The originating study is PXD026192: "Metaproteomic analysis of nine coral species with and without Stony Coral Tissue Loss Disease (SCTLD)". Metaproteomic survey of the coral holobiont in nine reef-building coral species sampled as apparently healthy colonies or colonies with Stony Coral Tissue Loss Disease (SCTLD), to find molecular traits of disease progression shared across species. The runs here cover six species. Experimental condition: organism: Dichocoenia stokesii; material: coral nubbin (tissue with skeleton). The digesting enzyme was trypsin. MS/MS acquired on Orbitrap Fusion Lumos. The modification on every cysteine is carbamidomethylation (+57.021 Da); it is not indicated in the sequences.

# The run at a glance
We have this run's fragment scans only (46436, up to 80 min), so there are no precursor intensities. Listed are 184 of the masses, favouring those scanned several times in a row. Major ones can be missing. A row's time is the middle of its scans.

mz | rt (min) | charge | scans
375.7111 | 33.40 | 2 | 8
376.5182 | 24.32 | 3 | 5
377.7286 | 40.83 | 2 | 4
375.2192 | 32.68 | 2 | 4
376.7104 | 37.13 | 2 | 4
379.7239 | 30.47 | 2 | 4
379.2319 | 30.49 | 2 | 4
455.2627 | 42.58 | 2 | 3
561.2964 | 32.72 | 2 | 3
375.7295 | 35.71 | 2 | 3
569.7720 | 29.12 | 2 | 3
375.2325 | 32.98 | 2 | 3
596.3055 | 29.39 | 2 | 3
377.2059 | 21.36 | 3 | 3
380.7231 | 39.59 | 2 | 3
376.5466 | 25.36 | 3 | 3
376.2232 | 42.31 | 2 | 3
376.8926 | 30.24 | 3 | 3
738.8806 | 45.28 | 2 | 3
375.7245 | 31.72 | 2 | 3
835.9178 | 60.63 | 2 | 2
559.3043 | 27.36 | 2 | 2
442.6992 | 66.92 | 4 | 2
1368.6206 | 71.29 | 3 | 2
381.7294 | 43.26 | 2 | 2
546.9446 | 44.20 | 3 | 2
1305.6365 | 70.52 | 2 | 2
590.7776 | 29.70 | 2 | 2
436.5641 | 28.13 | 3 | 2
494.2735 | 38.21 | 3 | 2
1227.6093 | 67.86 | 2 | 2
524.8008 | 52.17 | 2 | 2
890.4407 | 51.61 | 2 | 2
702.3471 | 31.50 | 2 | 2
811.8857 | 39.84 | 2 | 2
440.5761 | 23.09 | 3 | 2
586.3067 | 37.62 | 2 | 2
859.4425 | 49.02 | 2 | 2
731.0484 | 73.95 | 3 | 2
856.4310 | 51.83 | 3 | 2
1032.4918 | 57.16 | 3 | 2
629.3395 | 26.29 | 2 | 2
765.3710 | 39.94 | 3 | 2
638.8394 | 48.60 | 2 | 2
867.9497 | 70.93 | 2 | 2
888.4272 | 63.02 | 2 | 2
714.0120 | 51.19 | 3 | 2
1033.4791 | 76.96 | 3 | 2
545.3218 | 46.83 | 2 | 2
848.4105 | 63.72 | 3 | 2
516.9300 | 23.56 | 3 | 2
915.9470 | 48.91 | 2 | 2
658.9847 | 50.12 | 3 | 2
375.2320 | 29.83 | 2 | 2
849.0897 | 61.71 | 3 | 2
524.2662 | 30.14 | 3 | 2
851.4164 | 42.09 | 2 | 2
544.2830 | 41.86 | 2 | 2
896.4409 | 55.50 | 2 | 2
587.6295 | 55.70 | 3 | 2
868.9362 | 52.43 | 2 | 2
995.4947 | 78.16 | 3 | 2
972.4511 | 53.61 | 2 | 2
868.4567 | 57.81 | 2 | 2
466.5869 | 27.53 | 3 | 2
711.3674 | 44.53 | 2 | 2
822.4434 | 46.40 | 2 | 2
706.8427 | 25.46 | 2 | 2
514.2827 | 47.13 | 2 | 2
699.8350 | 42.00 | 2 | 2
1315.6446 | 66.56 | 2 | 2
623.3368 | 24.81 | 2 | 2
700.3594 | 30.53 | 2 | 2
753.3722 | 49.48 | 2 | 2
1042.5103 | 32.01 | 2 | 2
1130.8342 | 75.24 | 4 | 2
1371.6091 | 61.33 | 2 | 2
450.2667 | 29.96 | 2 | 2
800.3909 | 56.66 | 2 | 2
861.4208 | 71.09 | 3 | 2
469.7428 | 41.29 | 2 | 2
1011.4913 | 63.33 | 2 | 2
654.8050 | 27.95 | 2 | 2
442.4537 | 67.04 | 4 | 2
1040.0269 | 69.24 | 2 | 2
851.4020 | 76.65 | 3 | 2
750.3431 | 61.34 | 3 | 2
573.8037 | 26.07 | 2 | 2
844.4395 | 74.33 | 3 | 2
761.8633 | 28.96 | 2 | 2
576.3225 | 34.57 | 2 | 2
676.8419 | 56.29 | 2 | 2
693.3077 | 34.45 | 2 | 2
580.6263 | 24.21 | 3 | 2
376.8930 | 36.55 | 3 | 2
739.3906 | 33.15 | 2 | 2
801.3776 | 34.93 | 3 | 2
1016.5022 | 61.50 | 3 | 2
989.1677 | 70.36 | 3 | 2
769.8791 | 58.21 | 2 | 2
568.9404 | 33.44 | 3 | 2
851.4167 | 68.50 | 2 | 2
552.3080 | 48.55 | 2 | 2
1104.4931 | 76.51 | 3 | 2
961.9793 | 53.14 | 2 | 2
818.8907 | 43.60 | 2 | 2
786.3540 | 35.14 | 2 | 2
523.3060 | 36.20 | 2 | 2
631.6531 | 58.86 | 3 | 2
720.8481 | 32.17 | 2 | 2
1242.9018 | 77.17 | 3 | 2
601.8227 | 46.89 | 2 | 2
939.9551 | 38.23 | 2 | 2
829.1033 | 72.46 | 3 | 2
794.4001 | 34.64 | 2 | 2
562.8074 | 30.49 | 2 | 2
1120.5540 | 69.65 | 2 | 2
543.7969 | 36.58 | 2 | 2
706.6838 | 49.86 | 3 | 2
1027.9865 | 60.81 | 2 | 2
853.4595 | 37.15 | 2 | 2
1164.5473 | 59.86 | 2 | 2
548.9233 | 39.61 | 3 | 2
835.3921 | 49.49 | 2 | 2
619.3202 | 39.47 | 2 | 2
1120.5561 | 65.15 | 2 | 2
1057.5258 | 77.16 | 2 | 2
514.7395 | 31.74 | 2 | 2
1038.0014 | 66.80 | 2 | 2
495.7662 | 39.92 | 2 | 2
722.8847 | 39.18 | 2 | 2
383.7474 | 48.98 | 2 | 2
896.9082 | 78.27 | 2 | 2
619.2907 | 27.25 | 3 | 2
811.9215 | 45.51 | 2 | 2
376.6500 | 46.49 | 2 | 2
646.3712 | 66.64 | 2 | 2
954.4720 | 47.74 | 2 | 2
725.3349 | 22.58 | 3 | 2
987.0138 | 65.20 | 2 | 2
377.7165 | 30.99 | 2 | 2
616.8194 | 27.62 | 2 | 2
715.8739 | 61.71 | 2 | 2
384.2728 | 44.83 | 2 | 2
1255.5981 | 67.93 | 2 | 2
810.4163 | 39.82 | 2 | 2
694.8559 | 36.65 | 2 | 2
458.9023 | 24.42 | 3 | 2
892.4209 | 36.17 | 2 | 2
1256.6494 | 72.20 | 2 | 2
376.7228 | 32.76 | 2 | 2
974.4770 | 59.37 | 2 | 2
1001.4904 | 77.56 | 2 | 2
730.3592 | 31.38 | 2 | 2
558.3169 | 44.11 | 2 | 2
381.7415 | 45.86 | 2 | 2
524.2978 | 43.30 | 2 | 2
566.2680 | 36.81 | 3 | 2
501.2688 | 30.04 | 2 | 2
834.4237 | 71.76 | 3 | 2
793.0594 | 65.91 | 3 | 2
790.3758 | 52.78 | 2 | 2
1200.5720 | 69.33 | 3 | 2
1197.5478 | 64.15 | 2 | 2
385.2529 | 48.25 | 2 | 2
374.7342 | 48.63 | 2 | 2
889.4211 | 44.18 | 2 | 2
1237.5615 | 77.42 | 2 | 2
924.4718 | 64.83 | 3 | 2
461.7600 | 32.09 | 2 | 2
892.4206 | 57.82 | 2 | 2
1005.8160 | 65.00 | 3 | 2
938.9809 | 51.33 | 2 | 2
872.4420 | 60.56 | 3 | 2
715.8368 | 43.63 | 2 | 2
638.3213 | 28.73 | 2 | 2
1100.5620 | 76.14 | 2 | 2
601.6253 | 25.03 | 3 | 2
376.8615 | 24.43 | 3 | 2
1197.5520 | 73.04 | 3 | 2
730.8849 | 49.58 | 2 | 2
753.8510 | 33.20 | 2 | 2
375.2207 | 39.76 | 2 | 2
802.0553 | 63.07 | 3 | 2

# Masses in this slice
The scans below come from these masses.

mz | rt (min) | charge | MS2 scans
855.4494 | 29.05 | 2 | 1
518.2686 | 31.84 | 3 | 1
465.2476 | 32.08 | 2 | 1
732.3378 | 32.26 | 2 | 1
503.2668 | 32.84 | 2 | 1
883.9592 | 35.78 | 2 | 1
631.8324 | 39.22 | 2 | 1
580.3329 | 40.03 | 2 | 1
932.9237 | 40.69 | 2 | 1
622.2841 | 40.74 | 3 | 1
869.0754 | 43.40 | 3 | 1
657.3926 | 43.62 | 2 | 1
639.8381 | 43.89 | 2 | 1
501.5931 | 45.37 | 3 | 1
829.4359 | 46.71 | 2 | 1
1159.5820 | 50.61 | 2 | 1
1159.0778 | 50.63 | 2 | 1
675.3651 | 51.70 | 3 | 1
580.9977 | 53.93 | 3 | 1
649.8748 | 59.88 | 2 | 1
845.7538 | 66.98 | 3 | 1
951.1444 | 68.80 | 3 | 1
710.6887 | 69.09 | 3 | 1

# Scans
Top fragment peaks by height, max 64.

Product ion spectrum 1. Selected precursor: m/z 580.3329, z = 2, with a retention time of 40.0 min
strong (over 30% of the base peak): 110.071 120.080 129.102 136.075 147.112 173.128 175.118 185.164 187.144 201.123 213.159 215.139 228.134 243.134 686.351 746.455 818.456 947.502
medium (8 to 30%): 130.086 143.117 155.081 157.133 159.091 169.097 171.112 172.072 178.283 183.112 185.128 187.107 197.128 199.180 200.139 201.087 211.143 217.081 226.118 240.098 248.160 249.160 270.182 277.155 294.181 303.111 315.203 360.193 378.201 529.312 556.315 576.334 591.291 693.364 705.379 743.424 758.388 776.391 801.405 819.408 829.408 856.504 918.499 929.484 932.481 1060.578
Identified fragments: {"147.11": "y1 +K", "248.16": "y2 +T", "576.33": "y5 +SQL", "705.38": "y6 +E", "818.46": "y7 +L", "947.50": "y8 +E", "1060.58": "y9 +L", "213.16": "b2 +VL", "129.10": "y1-H2O", "130.09": "y1-NH3", "929.48": "y8-H2O", "185.16": "a2"}
Top candidate: VLELESQLTK
Estimated probability: 98%

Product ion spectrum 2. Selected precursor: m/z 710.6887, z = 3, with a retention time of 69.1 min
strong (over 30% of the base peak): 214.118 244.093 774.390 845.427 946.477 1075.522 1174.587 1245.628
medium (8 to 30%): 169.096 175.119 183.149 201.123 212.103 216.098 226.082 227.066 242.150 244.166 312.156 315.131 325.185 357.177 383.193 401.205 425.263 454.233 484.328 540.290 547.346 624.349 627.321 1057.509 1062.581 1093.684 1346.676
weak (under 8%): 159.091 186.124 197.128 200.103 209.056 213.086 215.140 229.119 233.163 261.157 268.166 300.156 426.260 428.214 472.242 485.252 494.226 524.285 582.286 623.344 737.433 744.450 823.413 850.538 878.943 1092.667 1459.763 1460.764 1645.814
Identified fragments: {"175.12": "y1 +R", "425.26": "y3 +LH", "540.29": "y4 +D", "627.32": "y5 +S", "774.39": "y6 +F", "845.43": "y7 +A", "946.48": "y8 +T", "1075.52": "y9 +E", "1174.59": "y10 +V", "1245.63": "y11 +A", "1346.68": "y12 +T", "1459.76": "y13 +L", "1645.81": "y15 +AD", "823.41": "y15++", "244.09": "b2 +DQ", "357.18": "b3 +L", "1057.51": "y9-H2O", "226.08": "b2-H2O", "227.07": "b2-NH3", "216.10": "a2", "197.13": "internal LT-H2O", "200.10": "internal QA", "201.12": "internal DL-CO", "215.14": "internal LT", "229.12": "internal DL", "242.15": "internal QL", "300.16": "internal ADL", "315.13": "internal QAD", "401.21": "internal ADLT", "428.21": "internal LQAD", "1460.76": "y13 M+1"}
Top candidate: DQLQADLTAVETAFSDLHR
Estimated probability: 99%

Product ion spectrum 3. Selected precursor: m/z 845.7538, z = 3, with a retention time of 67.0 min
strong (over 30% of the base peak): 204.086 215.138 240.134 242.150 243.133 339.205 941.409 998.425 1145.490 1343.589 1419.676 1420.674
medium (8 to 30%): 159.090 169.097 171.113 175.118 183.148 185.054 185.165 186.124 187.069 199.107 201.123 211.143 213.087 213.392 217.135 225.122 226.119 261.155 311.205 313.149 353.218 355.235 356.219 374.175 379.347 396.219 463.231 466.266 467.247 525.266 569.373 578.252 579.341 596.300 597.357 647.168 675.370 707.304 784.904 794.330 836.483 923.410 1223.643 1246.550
Identified fragments: {"261.16": "y2 +NK", "794.33": "y7", "941.41": "y8 +F", "998.43": "y9 +G", "1145.49": "y10 +F", "1246.55": "y11 +T", "1343.59": "y12 +P", "243.13": "b2 +EL", "356.22": "b3 +L", "597.36": "b5 +QL", "836.48": "b8 +PAA", "225.12": "b2-H2O", "466.27": "b4-H2O", "467.25": "b4-NH3", "579.34": "b5-H2O", "215.14": "a2", "240.13": "internal PAA", "242.15": "internal AAV", "353.22": "internal LPAA", "355.24": "internal LLQ", "525.27": "internal PAAVGE"}
Top candidate: ELLQLPAAVGEAPTFGFAEDM[Oxidation]ANK
Estimated probability: 90%

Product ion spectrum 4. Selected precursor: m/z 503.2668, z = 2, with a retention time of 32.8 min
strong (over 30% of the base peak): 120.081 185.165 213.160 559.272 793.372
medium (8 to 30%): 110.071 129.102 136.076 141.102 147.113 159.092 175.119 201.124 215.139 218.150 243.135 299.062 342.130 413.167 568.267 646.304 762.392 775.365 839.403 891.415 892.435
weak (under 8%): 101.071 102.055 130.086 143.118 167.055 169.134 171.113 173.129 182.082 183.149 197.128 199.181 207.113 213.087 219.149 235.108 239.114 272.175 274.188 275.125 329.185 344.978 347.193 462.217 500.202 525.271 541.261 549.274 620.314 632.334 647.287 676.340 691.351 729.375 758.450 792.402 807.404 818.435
Identified fragments: {"147.11": "y1 +K", "218.15": "y2 +A", "347.19": "y3 +E", "462.22": "y4 +D", "559.27": "y5 +P", "646.30": "y6 +S", "793.37": "y7 +F", "892.44": "y8 +V", "213.16": "b2 +IV", "129.10": "y1-H2O", "130.09": "y1-NH3", "201.12": "y2-NH3", "329.19": "y3-H2O", "541.26": "y5-H2O", "775.37": "y7-H2O", "185.17": "a2", "207.11": "internal FS-CO", "213.09": "internal PD", "235.11": "internal FS", "342.13": "internal PDE", "413.17": "internal PDEA", "102.06": "E immonium", "120.08": "F immonium"}
Top candidate: IVFSPDEAK
Estimated probability: 99%

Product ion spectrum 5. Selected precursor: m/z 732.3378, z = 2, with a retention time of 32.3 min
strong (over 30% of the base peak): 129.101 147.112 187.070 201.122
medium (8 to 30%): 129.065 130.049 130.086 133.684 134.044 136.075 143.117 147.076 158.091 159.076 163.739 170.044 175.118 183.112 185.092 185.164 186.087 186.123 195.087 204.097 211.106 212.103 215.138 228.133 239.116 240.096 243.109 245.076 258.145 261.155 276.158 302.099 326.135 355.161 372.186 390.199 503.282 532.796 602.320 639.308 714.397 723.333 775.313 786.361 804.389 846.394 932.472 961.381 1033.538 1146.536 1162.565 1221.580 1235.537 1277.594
Identified fragments: {"147.11": "y1 +K", "276.16": "y2 +E", "390.20": "y3 +N", "503.28": "y4 +I", "804.39": "y6 +N[Deamidated]W", "932.47": "y7 +K", "1033.54": "y8 +T", "1162.57": "y9 +E", "1277.59": "y10 +D", "639.31": "y10++", "187.07": "b2 +DA", "302.10": "b3 +D", "775.31": "b7", "961.38": "b8 +W", "129.10": "y1-H2O", "130.09": "y1-NH3", "258.15": "y2-H2O", "372.19": "y3-H2O", "159.08": "a2", "723.33": "precursor-H2O++"}
Top candidate: DADETKN[Deamidated]WINEK
Estimated probability: 99%

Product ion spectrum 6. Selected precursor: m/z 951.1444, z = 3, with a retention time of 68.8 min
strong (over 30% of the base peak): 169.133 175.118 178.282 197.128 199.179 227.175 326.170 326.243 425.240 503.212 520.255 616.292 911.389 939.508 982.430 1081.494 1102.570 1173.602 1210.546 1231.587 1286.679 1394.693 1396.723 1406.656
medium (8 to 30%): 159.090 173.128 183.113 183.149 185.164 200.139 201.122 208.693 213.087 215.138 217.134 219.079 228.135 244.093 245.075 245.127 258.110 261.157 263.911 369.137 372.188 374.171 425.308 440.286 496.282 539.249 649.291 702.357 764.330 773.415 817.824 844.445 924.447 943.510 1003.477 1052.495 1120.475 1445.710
Identified fragments: {"261.16": "y2 +NK", "520.26": "y4 +MQ", "649.29": "y5 +E", "764.33": "y6 +D", "911.39": "y7 +F", "982.43": "y8 +A", "1081.49": "y9 +V", "1210.55": "y10 +E", "1406.66": "y12 +PV", "227.18": "b2 +IL", "326.24": "b3 +V", "425.31": "b4 +V", "939.51": "b8", "1102.57": "b9 +Y", "372.19": "y3-NH3", "199.18": "a2", "326.17": "internal PVE", "425.24": "internal PVEV", "440.29": "internal LVVQ"}
Top candidate: ILVVQEEQYELTPVEVAFDEMQNK
Estimated probability: 99%

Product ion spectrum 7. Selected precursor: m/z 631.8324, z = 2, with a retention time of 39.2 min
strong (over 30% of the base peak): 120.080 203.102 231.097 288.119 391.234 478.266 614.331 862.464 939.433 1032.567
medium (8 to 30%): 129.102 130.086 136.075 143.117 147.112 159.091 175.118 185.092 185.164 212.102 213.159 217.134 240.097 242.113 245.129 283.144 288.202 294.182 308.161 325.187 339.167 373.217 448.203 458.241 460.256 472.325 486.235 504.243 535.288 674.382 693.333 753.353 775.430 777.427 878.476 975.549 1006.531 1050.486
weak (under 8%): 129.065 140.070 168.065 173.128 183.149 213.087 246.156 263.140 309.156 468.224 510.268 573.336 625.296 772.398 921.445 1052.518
Identified fragments: {"175.12": "y1 +R", "246.16": "y2 +A", "472.33": "y4 +LI", "674.38": "y6 +SD", "775.43": "y7 +T", "862.46": "y8 +S", "975.55": "y9 +I", "1032.57": "y10 +G", "231.10": "b2 +TE", "288.12": "b3 +G", "213.09": "b2-H2O", "203.10": "a2"}
Top candidate: TEGISTSDLIAR
Estimated probability: 99%

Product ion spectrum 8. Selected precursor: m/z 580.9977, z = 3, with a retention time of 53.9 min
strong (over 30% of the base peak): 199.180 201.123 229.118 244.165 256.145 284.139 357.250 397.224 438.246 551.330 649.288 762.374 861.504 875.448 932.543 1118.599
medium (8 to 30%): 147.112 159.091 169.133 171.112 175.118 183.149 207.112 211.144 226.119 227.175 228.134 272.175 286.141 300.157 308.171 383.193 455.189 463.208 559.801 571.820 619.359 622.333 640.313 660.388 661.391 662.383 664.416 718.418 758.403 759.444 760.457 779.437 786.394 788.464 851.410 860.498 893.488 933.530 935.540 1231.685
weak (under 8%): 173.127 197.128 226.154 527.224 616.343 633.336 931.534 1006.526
Identified fragments: {"147.11": "y1 +K", "244.17": "y2 +P", "438.25": "y4 +GH", "551.33": "y5 +L", "664.42": "y6 +I", "779.44": "y7 +D", "893.49": "y8 +N", "1118.60": "y10 +PQ", "559.80": "y10++", "1231.69": "y11 +L", "616.34": "y11++", "227.18": "b2 +LL", "226.15": "y2-H2O", "199.18": "a2", "308.17": "internal LGH", "397.22": "internal LPW", "455.19": "internal PQND", "622.33": "internal PWLPQ", "159.09": "W immonium"}
Top candidate: LLPWLPQNDILGHPK
Estimated probability: 99%
Apparently also in the isolation window: DLATVMILQR (2+, m/z 580.33): y1 175.12, b2 229.12, b3 300.16, y5 660.39, y7 860.50, y8 931.53

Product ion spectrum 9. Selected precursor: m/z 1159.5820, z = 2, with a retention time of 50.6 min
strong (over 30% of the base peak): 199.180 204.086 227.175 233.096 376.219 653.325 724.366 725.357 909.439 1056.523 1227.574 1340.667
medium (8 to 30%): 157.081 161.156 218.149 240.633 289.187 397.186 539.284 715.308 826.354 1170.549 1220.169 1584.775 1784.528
Identified fragments: {"218.15": "y2 +AK", "289.19": "y3 +A", "376.22": "y4 +S", "539.28": "y5 +Y", "653.33": "y6 +N", "724.37": "y7 +A", "909.44": "y9 +GQ", "1056.52": "y10 +F", "1170.55": "y11 +N", "1227.57": "y12 +G", "1340.67": "y13 +L", "227.18": "b2 +II", "199.18": "a2", "233.10": "internal MT"}
Top candidate: IIMTSSTSGVLGNFGQANYSAAK picked at isotope +1
Estimated probability: 70%
Other contenders: IIM[Oxidation]TSSTAGVLGNFGQANYSAAK picked at isotope +1 (prob. 15%)
The fragments do not clearly separate these candidates.

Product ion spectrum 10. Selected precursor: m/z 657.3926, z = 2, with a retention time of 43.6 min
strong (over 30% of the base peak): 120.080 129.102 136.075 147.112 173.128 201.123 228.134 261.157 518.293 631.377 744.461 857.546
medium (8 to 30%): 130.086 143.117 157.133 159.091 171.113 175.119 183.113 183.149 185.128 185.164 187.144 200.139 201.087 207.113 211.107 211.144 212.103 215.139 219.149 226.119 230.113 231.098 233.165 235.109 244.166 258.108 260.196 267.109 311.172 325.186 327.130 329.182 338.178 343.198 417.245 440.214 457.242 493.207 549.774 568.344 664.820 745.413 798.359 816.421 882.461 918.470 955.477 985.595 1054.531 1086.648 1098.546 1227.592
Identified fragments: {"147.11": "y1 +K", "261.16": "y2 +N", "417.25": "y4 +GV", "518.29": "y5 +T", "631.38": "y6 +L", "744.46": "y7 +I", "857.55": "y8 +L", "985.60": "y9 +Q", "1086.65": "y10 +T", "228.13": "b2 +LN", "329.18": "b3 +T", "457.24": "b4 +Q", "129.10": "y1-H2O", "130.09": "y1-NH3", "343.20": "y3-NH3", "211.11": "b2-NH3", "311.17": "b3-H2O", "440.21": "b4-NH3", "200.14": "a2"}
Top candidate: LNTQLILTGVNK
Estimated probability: 99%

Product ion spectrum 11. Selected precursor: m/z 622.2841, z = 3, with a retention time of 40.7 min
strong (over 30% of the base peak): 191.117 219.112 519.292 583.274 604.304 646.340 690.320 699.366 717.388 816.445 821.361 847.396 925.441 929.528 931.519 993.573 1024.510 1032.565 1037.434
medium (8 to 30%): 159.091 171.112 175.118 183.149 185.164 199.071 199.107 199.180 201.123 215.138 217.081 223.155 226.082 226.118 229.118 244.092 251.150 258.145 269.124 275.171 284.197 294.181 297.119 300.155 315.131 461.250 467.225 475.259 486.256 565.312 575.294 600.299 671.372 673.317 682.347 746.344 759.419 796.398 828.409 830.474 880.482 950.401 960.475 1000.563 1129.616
Identified fragments: {"275.17": "y2 +QK", "461.25": "y3 +W", "575.29": "y4 +N", "690.32": "y5 +D", "821.36": "y6 +M", "950.40": "y7 +E", "1037.43": "y8 +S", "486.26": "b4", "600.30": "b5 +N", "699.37": "b6 +V", "828.41": "b7 +E", "258.15": "y2-NH3", "583.27": "b5-NH3", "671.37": "a6", "159.09": "W immonium"}
Top candidate: KLEDNVESEMDNWQK
Estimated probability: 99%

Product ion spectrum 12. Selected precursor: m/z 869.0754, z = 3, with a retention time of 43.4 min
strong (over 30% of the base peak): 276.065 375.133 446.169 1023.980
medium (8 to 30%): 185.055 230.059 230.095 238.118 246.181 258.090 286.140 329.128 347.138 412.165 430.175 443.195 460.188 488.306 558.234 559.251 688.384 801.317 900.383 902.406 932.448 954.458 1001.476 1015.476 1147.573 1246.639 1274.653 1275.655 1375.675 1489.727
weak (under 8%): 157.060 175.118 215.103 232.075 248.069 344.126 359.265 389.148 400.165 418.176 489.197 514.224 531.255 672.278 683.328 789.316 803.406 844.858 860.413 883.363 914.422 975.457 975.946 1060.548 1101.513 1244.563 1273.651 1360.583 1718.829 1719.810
Identified fragments: {"246.18": "y2 +VK", "359.27": "y3 +L", "488.31": "y4 +E", "688.38": "y6 +AE", "803.41": "y7 +D", "932.45": "y8 +E", "1060.55": "y9 +K", "1147.57": "y10 +S", "1246.64": "y11 +V", "1375.68": "y12 +E", "1489.73": "y13 +N", "1718.83": "y15 +TQ", "975.46": "y17++ +CA", "1023.98": "y18++ +P", "276.07": "b2 +CD", "375.13": "b3 +V", "446.17": "b4 +A", "559.25": "b5 +L", "1015.48": "y18-NH3++", "248.07": "a2", "347.14": "a3", "418.18": "a4", "531.26": "a5", "215.10": "internal DV", "230.10": "internal PC-CO", "232.08": "internal CA", "258.09": "internal PC", "286.14": "internal DVA", "329.13": "internal PCA", "430.18": "internal PCAT", "558.23": "internal PCATQ", "672.28": "internal PCATQN"}
Top candidate: CDVALPCATQNEVSKEDAEELVK
Estimated probability: 99%

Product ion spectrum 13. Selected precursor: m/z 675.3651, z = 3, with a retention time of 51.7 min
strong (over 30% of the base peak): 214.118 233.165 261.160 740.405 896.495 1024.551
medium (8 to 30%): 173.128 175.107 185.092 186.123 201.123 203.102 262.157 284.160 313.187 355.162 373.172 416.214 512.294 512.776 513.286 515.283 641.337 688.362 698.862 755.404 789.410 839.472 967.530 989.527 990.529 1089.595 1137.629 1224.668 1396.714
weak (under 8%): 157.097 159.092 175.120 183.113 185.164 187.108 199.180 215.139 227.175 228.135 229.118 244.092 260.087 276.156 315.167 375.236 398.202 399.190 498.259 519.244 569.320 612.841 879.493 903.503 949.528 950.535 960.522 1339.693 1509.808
Identified fragments: {"175.12": "y1 +R", "375.24": "y3 +LS", "512.29": "y4 +H", "641.34": "y5 +E", "740.41": "y6 +V", "839.47": "y7 +V", "896.50": "y8 +G", "967.53": "y9 +A", "1024.55": "y10 +G", "512.78": "y10++", "1137.63": "y11 +I", "569.32": "y11++", "1224.67": "y12 +S", "612.84": "y12++", "1339.69": "y13 +D", "1396.71": "y14 +G", "698.86": "y14++", "1509.81": "y15 +L", "755.40": "y15++", "203.10": "b2 +TT", "416.21": "b4 +VN", "515.28": "b5 +V", "949.53": "y9-H2O", "185.09": "b2-H2O", "284.16": "b3-H2O", "398.20": "b4-H2O", "399.19": "b4-NH3", "498.26": "b5-NH3", "175.11": "a2", "157.10": "internal GV", "173.13": "internal TV-CO", "183.11": "internal TV-H2O", "186.12": "internal VN-CO", "201.12": "internal TV", "214.12": "internal VN", "228.14": "internal AGV", "229.12": "internal VE", "260.09": "internal GDS", "313.19": "internal VNV", "315.17": "internal TVN", "373.17": "internal LGDS", "950.54": "y9-H2O M+1"}
Top candidate: TTVNVLGDSIGAGVVEHLSR
Estimated probability: 99%

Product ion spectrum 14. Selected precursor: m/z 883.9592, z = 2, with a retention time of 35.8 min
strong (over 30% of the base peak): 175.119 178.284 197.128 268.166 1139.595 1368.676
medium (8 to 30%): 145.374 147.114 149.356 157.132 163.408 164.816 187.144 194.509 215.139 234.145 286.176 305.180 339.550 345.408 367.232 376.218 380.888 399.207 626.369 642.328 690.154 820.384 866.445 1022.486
Identified fragments: {"147.11": "y1 +K", "234.15": "y2 +S", "305.18": "y3 +A", "376.22": "y4 +A", "626.37": "y6 +HL", "1139.60": "y12", "1368.68": "y14 +ND", "215.14": "b2 +IT", "286.18": "b3 +A", "197.13": "b2-H2O", "268.17": "b3-H2O", "187.14": "a2"}
Top candidate: ITALNDGGDNGLHLAASK
Estimated probability: 99%

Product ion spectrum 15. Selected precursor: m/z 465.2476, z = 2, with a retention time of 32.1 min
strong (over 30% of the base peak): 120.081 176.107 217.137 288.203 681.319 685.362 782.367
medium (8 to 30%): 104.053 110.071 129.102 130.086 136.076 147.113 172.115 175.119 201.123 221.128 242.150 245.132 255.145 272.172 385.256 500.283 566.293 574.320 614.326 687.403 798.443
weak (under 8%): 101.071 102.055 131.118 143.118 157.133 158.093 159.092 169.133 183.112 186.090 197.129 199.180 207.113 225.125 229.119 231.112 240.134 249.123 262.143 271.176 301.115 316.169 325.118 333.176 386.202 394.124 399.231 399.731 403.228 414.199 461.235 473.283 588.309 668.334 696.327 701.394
Identified fragments: {"175.12": "y1 +R", "272.17": "y2 +P", "385.26": "y3 +I", "500.28": "y4 +D", "614.33": "y5 +N", "685.36": "y6 +A", "798.44": "y7 +L", "399.73": "y7++", "245.13": "b2 +ML", "316.17": "b3 +A", "158.09": "y1-NH3", "255.15": "y2-NH3", "668.33": "y6-NH3", "217.14": "a2", "301.12": "internal AND", "414.20": "internal LAND", "104.05": "M immonium"}
Top candidate: MLANDIPR
Estimated probability: 99%

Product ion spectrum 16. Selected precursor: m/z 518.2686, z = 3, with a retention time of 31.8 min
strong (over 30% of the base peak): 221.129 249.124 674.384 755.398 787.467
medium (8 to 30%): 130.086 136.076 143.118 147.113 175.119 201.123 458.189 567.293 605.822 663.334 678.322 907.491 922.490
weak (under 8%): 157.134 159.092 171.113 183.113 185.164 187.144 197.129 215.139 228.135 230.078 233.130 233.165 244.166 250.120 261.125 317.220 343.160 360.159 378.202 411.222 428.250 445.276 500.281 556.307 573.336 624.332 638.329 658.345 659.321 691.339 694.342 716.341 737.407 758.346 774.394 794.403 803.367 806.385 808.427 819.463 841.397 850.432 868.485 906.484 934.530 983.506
Identified fragments: {"175.12": "y1 +R", "658.35": "y5", "755.40": "y6 +P", "378.20": "y6++", "868.49": "y7 +I", "983.51": "y8 +D", "605.82": "y11++ +GGL", "663.33": "y12++ +D", "228.14": "b3 +GAV", "343.16": "b4 +D"}
Top candidate: GAVDGGLDIPHSMKR
Estimated probability: 99%
Apparently also in the isolation window: TFITQQGIK (2+, m/z 518.30): y1 147.11, b2 249.12, y3 317.22, y4 445.28, y5 573.34, y6 674.38, y7 787.47, y8 934.53

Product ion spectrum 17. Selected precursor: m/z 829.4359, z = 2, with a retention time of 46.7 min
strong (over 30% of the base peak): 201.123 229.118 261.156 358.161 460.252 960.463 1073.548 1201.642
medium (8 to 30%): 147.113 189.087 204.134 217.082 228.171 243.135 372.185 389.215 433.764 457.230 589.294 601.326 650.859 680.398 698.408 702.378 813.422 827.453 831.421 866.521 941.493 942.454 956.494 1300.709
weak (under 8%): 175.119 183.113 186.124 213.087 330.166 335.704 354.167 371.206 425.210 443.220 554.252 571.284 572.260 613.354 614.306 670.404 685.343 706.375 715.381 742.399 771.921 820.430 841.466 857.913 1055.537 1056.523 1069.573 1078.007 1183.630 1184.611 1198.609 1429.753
Identified fragments: {"147.11": "y1 +K", "204.13": "y2 +G", "261.16": "y3 +G", "389.22": "y4 +Q", "460.25": "y5 +A", "589.29": "y6 +E", "702.38": "y7 +L", "831.42": "y8 +E", "960.46": "y9 +E", "1073.55": "y10 +L", "1201.64": "y11 +K", "601.33": "y11++", "1300.71": "y12 +V", "650.86": "y12++", "1429.75": "y13 +E", "715.38": "y13++", "771.92": "y14++ +L", "229.12": "b2 +DL", "358.16": "b3 +E", "457.23": "b4 +V", "698.41": "b6 +KL", "827.45": "b7 +E", "956.49": "b8 +E", "1069.57": "b9 +L", "186.12": "y2-H2O", "371.21": "y4-H2O", "372.19": "y4-NH3", "443.22": "y5-NH3", "571.28": "y6-H2O", "942.45": "y9-H2O", "1055.54": "y10-H2O", "1056.52": "y10-NH3", "1183.63": "y11-H2O", "1184.61": "y11-NH3", "706.38": "y13-H2O++", "680.40": "b6-H2O", "201.12": "a2", "330.17": "a3", "820.43": "precursor-H2O++", "228.17": "internal VK", "243.14": "internal LE"}
Top candidate: DLEVKLEELEAQGGK
Estimated probability: 99%

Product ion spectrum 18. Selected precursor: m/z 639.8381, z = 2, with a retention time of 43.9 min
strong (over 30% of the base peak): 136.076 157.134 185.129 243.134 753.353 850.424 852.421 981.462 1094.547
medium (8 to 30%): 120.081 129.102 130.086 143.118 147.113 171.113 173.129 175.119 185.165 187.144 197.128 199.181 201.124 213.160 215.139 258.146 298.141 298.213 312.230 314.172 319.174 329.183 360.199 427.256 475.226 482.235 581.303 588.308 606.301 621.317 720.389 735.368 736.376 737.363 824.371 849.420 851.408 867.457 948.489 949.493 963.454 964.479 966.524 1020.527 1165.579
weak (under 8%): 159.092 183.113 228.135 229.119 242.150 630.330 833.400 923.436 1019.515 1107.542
Identified fragments: {"175.12": "y1 +R", "319.17": "y3 +GS", "482.24": "y4 +Y", "581.30": "y5 +V", "753.35": "y7 +DG", "852.42": "y8 +V", "981.46": "y9 +E", "1094.55": "y10 +L", "1165.58": "y11 +A", "185.13": "b2 +LA", "298.21": "b3 +L", "427.26": "b4 +E", "963.45": "y9-H2O", "157.13": "a2", "201.12": "internal EV-CO", "215.14": "internal LE-CO", "229.12": "internal EV", "243.13": "internal LE", "314.17": "internal ALE", "136.08": "Y immonium"}
Top candidate: LALEVDGVYGSR
Estimated probability: 99%

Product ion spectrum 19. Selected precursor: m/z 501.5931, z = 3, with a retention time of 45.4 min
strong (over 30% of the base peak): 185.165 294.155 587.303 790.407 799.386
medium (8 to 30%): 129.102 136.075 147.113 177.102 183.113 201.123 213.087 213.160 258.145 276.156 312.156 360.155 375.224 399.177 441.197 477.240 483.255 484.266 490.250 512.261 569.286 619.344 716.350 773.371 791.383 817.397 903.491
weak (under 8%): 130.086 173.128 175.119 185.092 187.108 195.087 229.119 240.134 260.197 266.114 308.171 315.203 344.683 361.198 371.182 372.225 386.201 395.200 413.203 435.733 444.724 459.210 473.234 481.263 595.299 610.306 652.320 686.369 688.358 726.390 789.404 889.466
Identified fragments: -
Top candidate: unidentified

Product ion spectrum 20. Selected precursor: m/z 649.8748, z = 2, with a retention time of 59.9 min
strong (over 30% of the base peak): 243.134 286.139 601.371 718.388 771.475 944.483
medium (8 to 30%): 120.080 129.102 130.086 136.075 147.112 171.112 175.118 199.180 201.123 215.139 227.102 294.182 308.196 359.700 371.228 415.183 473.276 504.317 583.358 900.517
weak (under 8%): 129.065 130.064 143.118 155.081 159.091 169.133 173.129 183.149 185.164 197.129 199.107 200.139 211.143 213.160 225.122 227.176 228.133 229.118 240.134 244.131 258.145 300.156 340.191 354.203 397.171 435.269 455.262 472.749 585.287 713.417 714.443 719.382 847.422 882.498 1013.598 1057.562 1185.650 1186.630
Identified fragments: {"147.11": "y1 +K", "294.18": "y2 +F", "504.32": "y4 +PL", "601.37": "y5 +P", "771.48": "y7 +GL", "900.52": "y8 +E", "1013.60": "y9 +L", "1185.65": "y11 +GD", "171.11": "b2 +LG", "286.14": "b3 +D", "585.29": "b6 +LEG", "129.10": "y1-H2O", "130.09": "y1-NH3", "143.12": "a2", "258.15": "a3", "183.15": "internal LP-CO", "201.12": "internal DL-CO", "211.14": "internal LP", "215.14": "internal LE-CO", "225.12": "internal LE-H2O", "229.12": "internal DL", "243.13": "internal LE", "300.16": "internal LEG", "308.20": "internal LPP", "415.18": "internal GDLE", "455.26": "internal PPLF", "120.08": "F immonium"}
Top candidate: LGDLEGLPPLFK
Estimated probability: 99%

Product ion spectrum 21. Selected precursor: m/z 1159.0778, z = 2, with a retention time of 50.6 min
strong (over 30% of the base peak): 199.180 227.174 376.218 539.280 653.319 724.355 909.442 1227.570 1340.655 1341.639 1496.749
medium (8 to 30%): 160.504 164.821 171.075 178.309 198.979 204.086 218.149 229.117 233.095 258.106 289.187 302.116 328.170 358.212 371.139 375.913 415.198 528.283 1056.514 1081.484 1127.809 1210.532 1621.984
Identified fragments: {"218.15": "y2 +AK", "289.19": "y3 +A", "376.22": "y4 +S", "539.28": "y5 +Y", "653.32": "y6 +N", "724.36": "y7 +A", "909.44": "y9 +GQ", "1056.51": "y10 +F", "1227.57": "y12 +GN", "1340.66": "y13 +L", "1496.75": "y15 +GV", "227.17": "b2 +II", "358.21": "b3 +M", "1210.53": "y12-NH3", "528.28": "b5-H2O", "199.18": "a2", "233.10": "internal MT"}
Top candidate: IIMTSSTSGVLGNFGQANYSAAK
Estimated probability: 90%

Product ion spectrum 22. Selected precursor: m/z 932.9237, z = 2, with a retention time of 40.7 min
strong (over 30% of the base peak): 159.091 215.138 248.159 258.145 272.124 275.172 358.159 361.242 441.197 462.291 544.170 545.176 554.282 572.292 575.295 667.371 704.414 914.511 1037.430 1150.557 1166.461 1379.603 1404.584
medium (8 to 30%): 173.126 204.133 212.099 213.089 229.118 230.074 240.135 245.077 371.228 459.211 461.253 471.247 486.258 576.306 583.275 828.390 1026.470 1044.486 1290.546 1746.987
Same neutral mass as scan 11, in a different charge state and at about the same time. Recurring here: that scan's b4, y2, y3, y4 and y8.
Identified fragments: {"275.17": "y2 +QK", "461.25": "y3 +W", "575.30": "y4 +N", "1037.43": "y8", "1166.46": "y9 +E", "1379.60": "y11 +NV", "371.23": "b3 +KLE", "486.26": "b4 +D", "1044.49": "b9", "1290.55": "b11 +MD", "1404.58": "b12 +N", "258.15": "y2-NH3", "583.28": "b5-NH3", "1026.47": "b9-H2O", "358.16": "internal LED", "159.09": "W immonium"}
Top candidate: KLEDNVESEMDNWQK
Estimated probability: 99%

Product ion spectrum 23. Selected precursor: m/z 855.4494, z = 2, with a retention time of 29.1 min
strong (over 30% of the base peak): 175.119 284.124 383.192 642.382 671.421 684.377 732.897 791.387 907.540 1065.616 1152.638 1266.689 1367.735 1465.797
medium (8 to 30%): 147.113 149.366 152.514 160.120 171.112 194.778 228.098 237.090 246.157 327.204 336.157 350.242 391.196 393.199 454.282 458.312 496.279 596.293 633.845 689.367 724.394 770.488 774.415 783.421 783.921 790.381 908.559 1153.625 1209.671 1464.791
Identified fragments: {"175.12": "y1 +R", "246.16": "y2 +A", "458.31": "y4 +VL", "1065.62": "y10", "1152.64": "y11 +S", "1209.67": "y12 +G", "1266.69": "y13 +G", "633.85": "y13++", "1367.74": "y14 +T", "684.38": "y14++", "1464.79": "y15 +P", "732.90": "y15++", "783.42": "y16++ +T", "774.42": "y16-H2O++", "228.10": "b3-H2O", "327.20": "internal VNL", "783.92": "y16++ M+1", "1465.80": "y15 M+1"}
Top candidate: GSTPTGGSGSHVNLVLAR
Estimated probability: 99%

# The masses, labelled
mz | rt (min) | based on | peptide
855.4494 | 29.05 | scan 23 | GSTPTGGSGSHVNLVLAR
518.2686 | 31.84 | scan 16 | GAVDGGLDIPHSMKR
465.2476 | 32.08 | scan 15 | MLANDIPR
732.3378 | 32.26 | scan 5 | DADETKN[Deamidated]WINEK
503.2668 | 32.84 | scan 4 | IVFSPDEAK
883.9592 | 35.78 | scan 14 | ITALNDGGDNGLHLAASK
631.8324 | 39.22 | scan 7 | TEGISTSDLIAR
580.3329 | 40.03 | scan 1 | VLELESQLTK
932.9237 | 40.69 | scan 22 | KLEDNVESEMDNWQK
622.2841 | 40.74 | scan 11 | KLEDNVESEMDNWQK
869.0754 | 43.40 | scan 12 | CDVALPCATQNEVSKEDAEELVK
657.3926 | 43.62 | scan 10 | LNTQLILTGVNK
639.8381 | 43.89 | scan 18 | LALEVDGVYGSR
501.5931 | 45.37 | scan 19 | unassigned
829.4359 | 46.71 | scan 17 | DLEVKLEELEAQGGK
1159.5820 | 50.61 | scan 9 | IIMTSSTSGVLGNFGQANYSAAK picked at isotope +1 (uncertain)
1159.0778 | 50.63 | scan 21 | IIMTSSTSGVLGNFGQANYSAAK
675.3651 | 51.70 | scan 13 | TTVNVLGDSIGAGVVEHLSR
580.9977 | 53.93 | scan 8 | LLPWLPQNDILGHPK
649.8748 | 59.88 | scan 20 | LGDLEGLPPLFK
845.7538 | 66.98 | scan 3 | ELLQLPAAVGEAPTFGFAEDM[Oxidation]ANK
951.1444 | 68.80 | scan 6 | ILVVQEEQYELTPVEVAFDEMQNK
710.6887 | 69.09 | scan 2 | DQLQADLTAVETAFSDLHR